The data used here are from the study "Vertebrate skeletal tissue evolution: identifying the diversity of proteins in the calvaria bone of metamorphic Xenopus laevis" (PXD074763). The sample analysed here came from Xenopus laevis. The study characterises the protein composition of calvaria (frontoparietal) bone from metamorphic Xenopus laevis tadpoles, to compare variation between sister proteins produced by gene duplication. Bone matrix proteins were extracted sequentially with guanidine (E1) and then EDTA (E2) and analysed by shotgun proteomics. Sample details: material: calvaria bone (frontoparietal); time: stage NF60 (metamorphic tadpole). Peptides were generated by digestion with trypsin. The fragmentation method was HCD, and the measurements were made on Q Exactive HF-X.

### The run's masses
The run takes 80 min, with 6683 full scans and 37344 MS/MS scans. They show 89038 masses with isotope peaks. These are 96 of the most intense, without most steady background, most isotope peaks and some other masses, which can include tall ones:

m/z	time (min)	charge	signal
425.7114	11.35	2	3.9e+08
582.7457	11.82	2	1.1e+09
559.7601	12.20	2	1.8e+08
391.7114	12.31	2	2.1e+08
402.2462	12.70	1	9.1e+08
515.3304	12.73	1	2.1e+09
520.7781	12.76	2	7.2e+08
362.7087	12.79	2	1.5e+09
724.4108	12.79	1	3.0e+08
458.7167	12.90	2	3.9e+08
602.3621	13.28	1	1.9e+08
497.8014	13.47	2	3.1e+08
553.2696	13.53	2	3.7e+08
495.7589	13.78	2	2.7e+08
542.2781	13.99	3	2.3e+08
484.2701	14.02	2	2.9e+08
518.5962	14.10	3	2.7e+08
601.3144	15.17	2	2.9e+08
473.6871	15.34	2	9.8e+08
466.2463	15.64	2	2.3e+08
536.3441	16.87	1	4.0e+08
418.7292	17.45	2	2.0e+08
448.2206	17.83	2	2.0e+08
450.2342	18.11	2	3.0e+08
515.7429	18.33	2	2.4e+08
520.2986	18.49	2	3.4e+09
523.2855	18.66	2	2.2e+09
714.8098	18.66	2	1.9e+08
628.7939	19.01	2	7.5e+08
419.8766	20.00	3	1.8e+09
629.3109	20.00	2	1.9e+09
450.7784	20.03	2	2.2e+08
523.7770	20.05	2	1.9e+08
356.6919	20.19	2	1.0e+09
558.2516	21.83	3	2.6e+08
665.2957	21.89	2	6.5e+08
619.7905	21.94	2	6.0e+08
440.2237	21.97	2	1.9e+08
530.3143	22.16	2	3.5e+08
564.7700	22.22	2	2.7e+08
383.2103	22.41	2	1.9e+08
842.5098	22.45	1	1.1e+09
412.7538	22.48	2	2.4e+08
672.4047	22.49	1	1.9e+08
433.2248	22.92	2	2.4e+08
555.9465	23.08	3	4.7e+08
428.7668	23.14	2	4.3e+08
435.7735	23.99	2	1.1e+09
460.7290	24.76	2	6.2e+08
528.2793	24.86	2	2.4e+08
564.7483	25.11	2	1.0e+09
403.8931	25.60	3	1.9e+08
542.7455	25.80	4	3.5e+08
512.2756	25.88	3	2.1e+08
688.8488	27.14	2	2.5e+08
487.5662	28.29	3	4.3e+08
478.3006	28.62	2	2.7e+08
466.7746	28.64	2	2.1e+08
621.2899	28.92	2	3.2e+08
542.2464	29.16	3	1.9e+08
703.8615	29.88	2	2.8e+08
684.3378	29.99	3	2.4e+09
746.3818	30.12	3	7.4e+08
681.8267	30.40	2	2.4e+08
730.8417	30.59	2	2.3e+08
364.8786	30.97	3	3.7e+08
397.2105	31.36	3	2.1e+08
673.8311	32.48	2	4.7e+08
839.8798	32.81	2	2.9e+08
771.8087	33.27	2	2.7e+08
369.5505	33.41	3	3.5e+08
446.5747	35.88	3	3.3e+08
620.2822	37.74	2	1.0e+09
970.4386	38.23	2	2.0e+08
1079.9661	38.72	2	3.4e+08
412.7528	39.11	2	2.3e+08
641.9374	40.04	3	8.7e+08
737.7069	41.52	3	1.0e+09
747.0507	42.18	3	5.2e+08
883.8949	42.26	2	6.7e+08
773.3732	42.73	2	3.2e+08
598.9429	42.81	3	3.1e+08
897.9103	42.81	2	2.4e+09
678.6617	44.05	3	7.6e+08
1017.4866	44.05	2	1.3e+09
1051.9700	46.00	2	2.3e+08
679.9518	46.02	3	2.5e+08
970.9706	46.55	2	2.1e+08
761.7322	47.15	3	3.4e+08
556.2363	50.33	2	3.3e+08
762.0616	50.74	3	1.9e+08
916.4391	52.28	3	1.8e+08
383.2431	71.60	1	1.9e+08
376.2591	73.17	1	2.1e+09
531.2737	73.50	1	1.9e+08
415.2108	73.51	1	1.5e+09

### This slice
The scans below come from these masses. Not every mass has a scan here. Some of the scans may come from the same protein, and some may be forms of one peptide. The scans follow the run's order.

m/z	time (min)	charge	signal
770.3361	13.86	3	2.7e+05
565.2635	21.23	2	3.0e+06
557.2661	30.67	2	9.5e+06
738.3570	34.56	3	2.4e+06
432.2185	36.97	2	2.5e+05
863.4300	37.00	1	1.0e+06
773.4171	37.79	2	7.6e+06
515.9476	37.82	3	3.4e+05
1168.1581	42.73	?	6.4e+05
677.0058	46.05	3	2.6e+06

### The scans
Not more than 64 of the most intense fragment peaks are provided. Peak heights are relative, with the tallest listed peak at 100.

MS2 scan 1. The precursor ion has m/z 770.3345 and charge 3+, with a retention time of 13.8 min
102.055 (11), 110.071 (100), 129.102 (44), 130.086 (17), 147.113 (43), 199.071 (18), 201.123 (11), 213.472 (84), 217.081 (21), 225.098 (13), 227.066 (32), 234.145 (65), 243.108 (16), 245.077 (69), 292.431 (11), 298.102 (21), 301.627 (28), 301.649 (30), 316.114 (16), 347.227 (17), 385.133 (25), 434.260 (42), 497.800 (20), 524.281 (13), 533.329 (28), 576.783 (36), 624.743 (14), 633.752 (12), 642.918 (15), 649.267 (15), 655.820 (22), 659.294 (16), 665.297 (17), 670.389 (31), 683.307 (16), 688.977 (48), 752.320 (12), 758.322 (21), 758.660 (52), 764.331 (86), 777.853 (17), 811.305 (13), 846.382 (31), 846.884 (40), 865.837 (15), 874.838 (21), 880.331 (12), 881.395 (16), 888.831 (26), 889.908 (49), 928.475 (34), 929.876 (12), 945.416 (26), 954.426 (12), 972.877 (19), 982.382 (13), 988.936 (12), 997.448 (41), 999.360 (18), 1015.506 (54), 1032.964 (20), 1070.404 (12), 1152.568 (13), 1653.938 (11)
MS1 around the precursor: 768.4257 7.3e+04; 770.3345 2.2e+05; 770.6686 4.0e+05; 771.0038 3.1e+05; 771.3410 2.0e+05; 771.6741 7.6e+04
Suggested sequence: EDASQSHEDASHSEEHVSLSK
Match confidence: 0.99
Fragment assignments:
mz,ion
102.055,a1
110.071,H immonium
129.102,y1-H2O
130.086,y1-NH3
147.113,y1
201.123,int SL
217.081,a2
225.098,int SH
227.066,b2-H2O
234.145,y2
245.077,b2
298.102,b3-H2O
316.114,b3
347.227,y3
385.133,b4-H2O
434.260,y4
533.329,y5
576.783,y10 2+
655.820,y12 2+
665.297,y18 3+
670.389,y6
688.977,y19 3+
764.331,p-H2O 3+
777.853,y14 2+
811.305,b15-H2O 2+
846.382,y15 2+
846.884,y15 2+ iso1
880.331,b16-NH3 2+
881.395,y16-NH3 2+
888.831,b16 2+
889.908,y16 2+
928.475,y8
945.416,y17-NH3 2+
972.877,b18-H2O 2+
988.936,y18-NH3 2+
997.448,y18 2+
999.360,b9
1015.506,y9
1032.964,y19 2+
1070.404,b10
1152.568,y10

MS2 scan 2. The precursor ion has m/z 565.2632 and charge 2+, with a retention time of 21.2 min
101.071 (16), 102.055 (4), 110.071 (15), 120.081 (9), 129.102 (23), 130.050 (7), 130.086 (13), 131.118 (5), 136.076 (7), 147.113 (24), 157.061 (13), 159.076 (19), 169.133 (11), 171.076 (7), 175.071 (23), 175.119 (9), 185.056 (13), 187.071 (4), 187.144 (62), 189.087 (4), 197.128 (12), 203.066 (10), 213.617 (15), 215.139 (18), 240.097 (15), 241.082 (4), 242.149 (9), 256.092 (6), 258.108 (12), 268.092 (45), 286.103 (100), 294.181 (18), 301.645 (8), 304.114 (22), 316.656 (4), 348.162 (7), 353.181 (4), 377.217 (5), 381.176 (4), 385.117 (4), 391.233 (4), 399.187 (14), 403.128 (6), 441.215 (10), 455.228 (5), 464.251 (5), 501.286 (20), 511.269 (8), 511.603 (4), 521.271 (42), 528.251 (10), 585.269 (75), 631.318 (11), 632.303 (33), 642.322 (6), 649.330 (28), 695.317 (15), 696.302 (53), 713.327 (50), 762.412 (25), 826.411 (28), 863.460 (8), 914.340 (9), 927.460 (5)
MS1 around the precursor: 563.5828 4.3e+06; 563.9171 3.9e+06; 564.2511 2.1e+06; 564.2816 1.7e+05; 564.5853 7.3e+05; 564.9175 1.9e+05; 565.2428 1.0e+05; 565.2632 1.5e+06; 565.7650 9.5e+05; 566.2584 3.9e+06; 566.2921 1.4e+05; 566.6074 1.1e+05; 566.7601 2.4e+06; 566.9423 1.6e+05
Suggested sequence: DSTLQGSM(ox)FK
Match confidence: 0.99
Fragment assignments:
mz,ion
101.071,Q immonium
120.081,F immonium
129.102,y1-H2O
130.086,y1-NH3
147.113,y1
171.076,int ST-H2O
175.071,a2
185.056,b2-H2O
187.144,int TL-CO
189.087,int ST
197.128,int TL-H2O
203.066,b2
215.139,int TL
242.149,int LQ
286.103,b3-H2O
294.181,y2
304.114,b3
348.162,y6-H2O 2+
377.217,y3-CH4SO
399.187,b4-H2O
441.215,y3
455.228,y8-H2O 2+
464.251,y4-CH4SO
521.271,y5-CH4SO
528.251,y4
585.269,y5
649.330,y6-CH4SO
695.317,y6-H2O
696.302,y6-NH3
713.327,y6
762.412,y7-CH4SO
826.411,y7
863.460,y8-CH4SO
927.460,y8

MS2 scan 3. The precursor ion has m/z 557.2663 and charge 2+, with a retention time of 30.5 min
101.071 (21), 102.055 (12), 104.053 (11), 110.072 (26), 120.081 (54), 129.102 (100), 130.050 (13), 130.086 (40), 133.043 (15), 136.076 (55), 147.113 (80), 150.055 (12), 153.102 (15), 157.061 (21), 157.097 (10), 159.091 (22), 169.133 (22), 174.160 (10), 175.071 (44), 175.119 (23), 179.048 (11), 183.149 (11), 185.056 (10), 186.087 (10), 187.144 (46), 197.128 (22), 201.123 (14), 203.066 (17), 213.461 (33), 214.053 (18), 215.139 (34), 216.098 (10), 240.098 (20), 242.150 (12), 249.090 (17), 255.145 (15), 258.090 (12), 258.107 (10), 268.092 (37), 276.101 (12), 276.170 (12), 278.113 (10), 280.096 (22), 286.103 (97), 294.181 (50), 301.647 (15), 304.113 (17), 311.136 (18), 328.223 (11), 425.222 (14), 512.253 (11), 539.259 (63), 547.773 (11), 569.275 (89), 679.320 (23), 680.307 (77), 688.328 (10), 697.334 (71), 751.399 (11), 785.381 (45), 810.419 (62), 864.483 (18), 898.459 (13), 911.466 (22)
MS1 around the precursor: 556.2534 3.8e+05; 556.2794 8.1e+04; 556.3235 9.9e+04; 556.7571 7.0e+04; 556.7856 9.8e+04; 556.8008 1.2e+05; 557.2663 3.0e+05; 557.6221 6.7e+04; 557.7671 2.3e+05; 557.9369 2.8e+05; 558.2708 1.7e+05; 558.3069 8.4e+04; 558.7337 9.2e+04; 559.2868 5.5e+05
Relative to scan 2, this peptide measures about 15.99 Da lighter. Shared peaks include that scan's b2, b3, y1 and y2. Shifted by that mass: scan 2's y3 to 425.222, y4 to 512.253, y5 to 569.275, y6 to 697.334, y7 to 810.419.
Suggested sequence: DSTLQGSMFK
Match confidence: 0.99
Fragment assignments:
mz,ion
101.071,Q immonium
104.053,M immonium
120.081,F immonium
129.102,y1-H2O
130.086,y1-NH3
147.113,y1
175.071,a2
185.056,b2-H2O
186.087,int QG
187.144,int TL-CO
197.128,int TL-H2O
203.066,b2
215.139,int TL
242.150,int LQ
258.090,int GSM-H2O
276.101,int GSM
276.170,y2-H2O
286.103,b3-H2O
294.181,y2
304.113,b3
425.222,y3
512.253,y4
569.275,y5
679.320,y6-H2O
680.307,y6-NH3
697.334,y6
810.419,y7
911.466,y8

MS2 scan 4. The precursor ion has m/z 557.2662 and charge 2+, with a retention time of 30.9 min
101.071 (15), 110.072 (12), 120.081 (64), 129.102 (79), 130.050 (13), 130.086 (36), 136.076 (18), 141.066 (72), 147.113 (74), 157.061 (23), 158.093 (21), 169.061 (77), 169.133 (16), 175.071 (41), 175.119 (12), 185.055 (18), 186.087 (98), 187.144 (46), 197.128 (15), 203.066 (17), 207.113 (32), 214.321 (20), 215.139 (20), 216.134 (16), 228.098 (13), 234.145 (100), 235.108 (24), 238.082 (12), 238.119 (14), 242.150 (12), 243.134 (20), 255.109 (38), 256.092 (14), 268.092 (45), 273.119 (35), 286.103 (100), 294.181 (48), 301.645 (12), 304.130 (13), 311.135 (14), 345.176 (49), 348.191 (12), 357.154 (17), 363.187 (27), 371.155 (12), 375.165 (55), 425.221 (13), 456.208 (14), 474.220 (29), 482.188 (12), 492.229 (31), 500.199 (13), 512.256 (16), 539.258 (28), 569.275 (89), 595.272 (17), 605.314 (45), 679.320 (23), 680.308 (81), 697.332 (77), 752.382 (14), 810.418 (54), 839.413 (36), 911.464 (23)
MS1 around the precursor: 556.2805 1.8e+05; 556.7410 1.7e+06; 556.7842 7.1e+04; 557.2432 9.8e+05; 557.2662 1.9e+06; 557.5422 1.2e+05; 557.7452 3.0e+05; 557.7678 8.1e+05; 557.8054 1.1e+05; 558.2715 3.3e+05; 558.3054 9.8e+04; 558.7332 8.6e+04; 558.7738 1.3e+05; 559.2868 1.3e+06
The same precursor as scan 3 and at about the same time. Shared peaks include scan 3's y1, y2, y3, y4, y5, y6, y7 and y8.
Suggested sequence: DSTLQGSMFK
Match confidence: 0.99
Fragment assignments:
mz,ion
101.071,Q immonium
120.081,F immonium
129.102,y1-H2O
130.086,y1-NH3
147.113,y1
175.071,a2
185.055,b2-H2O
203.066,b2
255.109,int QGS-H2O
273.119,int QGS
286.103,b3-H2O
294.181,y2
425.221,y3
512.256,y4
569.275,y5
679.320,y6-H2O
680.308,y6-NH3
697.332,y6
810.418,y7
911.464,y8

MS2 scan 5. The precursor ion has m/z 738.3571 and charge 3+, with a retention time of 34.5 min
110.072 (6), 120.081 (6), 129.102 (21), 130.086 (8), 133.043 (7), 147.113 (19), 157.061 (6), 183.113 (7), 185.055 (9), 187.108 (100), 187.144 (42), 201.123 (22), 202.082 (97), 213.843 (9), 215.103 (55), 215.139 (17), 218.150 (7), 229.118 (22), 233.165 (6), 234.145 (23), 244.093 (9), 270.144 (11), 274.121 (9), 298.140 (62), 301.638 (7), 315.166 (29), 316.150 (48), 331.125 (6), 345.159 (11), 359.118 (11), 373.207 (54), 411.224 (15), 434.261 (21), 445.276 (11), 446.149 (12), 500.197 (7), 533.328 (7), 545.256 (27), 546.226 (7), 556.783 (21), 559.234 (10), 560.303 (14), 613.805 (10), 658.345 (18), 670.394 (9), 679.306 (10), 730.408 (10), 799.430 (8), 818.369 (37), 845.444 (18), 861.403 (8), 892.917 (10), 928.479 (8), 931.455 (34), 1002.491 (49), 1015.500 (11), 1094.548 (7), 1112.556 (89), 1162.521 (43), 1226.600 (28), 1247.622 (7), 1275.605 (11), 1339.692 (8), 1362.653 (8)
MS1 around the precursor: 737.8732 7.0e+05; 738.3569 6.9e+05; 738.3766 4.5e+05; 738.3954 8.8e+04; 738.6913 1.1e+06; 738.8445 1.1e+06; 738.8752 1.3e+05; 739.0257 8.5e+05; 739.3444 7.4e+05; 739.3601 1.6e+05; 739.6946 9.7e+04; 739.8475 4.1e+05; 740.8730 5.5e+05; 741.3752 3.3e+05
Suggested sequence: DVTLSNEDLNPSEEHVSISK
Match confidence: 0.99
Fragment assignments:
mz,ion
110.072,H immonium
129.102,y1-H2O
130.086,y1-NH3
147.113,y1
183.113,int VT-H2O
187.108,a2
187.144,int TL-CO
201.123,int VT
215.103,b2
215.139,int TL
229.118,int DL
234.145,y2
244.093,int NE
298.140,b3-H2O
316.150,b3
331.125,int SNE
359.118,int NED
411.224,b4-H2O
434.261,y4
446.149,int SNED
533.328,y5
556.783,y10 2+
613.805,y11 2+
670.394,y6
679.306,int PSEEHV
799.430,y7
892.917,y16 2+
928.479,y8
1015.500,y9
1094.548,y10-H2O
1112.556,y10
1226.600,y11
1339.692,y12
Probable second peptide in the scan: SNLC(cam)ALC(cam)IGDPEK, charge 2, m/z 738.84; its peaks: b2 202.082, b3 315.166, y3 373.207, y5 545.256, y7 818.369, y8 931.455, y9 1002.491, y10 1162.521, y11 1275.605

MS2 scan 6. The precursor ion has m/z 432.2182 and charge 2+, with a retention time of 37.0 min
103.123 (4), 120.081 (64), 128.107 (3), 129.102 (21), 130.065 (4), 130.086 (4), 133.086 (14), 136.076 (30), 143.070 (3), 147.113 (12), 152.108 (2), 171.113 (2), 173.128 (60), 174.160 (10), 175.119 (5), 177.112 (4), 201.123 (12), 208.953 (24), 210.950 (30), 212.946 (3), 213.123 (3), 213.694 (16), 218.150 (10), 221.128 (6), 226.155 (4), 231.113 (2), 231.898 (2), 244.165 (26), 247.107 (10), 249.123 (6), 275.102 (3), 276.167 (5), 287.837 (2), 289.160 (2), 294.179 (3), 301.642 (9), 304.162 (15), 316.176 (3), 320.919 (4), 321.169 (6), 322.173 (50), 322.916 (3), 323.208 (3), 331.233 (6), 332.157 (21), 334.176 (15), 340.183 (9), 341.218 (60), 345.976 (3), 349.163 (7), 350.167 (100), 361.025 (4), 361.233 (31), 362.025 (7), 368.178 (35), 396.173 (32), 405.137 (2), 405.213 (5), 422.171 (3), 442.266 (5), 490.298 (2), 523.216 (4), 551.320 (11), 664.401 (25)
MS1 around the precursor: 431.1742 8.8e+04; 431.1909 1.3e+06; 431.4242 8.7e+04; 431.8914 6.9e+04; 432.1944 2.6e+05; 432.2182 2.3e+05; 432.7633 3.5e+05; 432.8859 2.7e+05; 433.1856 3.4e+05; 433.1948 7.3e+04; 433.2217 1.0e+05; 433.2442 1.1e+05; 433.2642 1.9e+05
Suggested sequence: (pyro)-QYFTPPK
Match confidence: 0.99
Fragment assignments:
mz,ion
120.081,F immonium
129.102,y1-H2O
130.086,y1-NH3
136.076,Y immonium
147.113,y1
213.123,y4-NH3 2+
226.155,y2-H2O
244.165,y2
247.107,a2
275.102,b2
323.208,y3-H2O
341.218,y3
422.171,b3
442.266,y4
523.216,b4

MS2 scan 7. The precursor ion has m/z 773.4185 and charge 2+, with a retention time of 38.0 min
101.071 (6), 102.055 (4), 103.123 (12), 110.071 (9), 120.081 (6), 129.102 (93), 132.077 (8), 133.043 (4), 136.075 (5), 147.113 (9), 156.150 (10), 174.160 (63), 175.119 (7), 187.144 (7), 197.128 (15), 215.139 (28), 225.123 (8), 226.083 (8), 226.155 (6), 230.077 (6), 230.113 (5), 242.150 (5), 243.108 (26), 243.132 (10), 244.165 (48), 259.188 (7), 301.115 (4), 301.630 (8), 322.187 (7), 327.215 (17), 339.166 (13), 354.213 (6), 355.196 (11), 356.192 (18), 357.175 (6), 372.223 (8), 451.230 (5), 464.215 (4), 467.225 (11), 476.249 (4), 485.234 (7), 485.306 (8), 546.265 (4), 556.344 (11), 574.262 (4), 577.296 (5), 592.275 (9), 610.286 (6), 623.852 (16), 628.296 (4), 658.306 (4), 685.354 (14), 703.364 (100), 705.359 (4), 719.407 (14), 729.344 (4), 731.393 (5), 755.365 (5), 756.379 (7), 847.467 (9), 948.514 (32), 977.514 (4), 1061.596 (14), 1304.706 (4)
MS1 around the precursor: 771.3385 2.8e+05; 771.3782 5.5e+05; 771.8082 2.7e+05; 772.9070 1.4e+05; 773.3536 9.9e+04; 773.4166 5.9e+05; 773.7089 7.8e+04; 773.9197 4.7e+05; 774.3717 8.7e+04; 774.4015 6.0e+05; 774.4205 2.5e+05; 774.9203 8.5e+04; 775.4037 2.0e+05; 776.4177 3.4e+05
Suggested sequence: EINQLTQYALQPK
Match confidence: 0.99
Fragment assignments:
mz,ion
101.071,Q immonium
102.055,a1
129.102,y1-H2O
136.075,Y immonium
147.113,y1
215.139,a2
225.123,b2-H2O
226.155,y2-H2O
243.132,b2
244.165,y2
339.166,b3-H2O
354.213,y3-H2O
355.196,y3-NH3
356.192,int INQ
357.175,b3
372.223,y3
464.215,int TQYA
467.225,b4-H2O
476.249,int QYAL
485.234,b4
485.306,y4
556.344,y5
719.407,y6
847.467,y7
948.514,y8
1061.596,y9

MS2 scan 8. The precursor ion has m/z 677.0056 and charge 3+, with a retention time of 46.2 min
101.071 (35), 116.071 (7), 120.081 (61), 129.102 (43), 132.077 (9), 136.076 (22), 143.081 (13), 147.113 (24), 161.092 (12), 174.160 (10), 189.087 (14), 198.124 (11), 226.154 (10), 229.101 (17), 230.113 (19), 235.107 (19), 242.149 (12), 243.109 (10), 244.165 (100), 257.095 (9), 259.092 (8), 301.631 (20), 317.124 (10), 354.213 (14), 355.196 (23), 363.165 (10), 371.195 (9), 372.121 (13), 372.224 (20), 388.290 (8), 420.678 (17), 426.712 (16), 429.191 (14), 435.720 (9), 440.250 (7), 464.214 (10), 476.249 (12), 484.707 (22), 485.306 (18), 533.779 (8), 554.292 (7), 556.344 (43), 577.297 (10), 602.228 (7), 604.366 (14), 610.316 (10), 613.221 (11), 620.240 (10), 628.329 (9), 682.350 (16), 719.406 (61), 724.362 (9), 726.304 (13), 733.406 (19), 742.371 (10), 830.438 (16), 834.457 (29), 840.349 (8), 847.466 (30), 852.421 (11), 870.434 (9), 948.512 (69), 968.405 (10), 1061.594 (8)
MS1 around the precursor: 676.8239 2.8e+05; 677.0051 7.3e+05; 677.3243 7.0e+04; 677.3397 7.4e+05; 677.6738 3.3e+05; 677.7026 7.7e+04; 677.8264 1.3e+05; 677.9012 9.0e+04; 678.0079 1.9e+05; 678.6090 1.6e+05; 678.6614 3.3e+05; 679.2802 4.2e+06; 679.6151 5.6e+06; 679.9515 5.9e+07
Against scan 7, the neutral mass is about 483.17 Da heavier. The peaks in common include scan 7's y2, y3, y4, y5, y6, y7, y8 and y9. Moved by the same mass: that scan's b2 to 726.304 (b6 here), b3 to 840.349 (b7 here), b4 to 968.405 (b8 here).
Suggested sequence: STS(ph)KEINQLTQYALQPK
Match confidence: 0.95
Fragment assignments:
mz,ion
101.071,Q immonium
129.102,y1-H2O
136.076,Y immonium
147.113,y1
161.092,a2
189.087,b2
226.154,y2-H2O
230.113,int TQ
235.107,int YA
242.149,int QL
243.109,int NQ
244.165,y2
354.213,y3-H2O
355.196,y3-NH3
363.165,int QYA
372.224,y3
420.678,b7 2+
435.720,b8-H3PO4 2+
464.214,int TQYA
476.249,int QYAL
484.707,b8 2+
485.306,y4
556.344,y5
613.221,b5
628.329,b6-H3PO4
719.406,y6
726.304,b6
742.371,b7-H3PO4
830.438,y7-NH3
840.349,b7
847.466,y7
870.434,b8-H3PO4
948.512,y8
968.405,b8
1061.594,y9

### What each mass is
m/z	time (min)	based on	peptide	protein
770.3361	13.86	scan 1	EDASQSHEDASHSEEHVSLSK	Uncharacterized protein (A0A974I303)
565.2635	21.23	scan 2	DSTLQGSM(ox)FK	Uncharacterized protein (A0A974I303)
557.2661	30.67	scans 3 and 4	DSTLQGSMFK	Uncharacterized protein (A0A974I303)
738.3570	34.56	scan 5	DVTLSNEDLNPSEEHVSISK	Uncharacterized protein (A0A974I303)
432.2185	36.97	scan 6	(pyro)-QYFTPPK	Uncharacterized protein (A0A974I303)
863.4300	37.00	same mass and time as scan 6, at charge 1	(pyro)-QYFTPPK	Uncharacterized protein (A0A974I303)
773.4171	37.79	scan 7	EINQLTQYALQPK	Uncharacterized protein (A0A974I303)
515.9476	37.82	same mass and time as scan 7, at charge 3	EINQLTQYALQPK	Uncharacterized protein (A0A974I303)
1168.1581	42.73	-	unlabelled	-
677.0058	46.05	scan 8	STS(ph)KEINQLTQYALQPK	Uncharacterized protein (A0A974I303)

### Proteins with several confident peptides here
- Scans 1, 2, 3, 4, 5, 6, 7 and 8: 6 peptides of Uncharacterized protein (XELAEV_18005805mg, A0A974I303). These scans cover residues 379-388, 428-434, 456-476, 504-520 and 522-541 of its 1090 residues.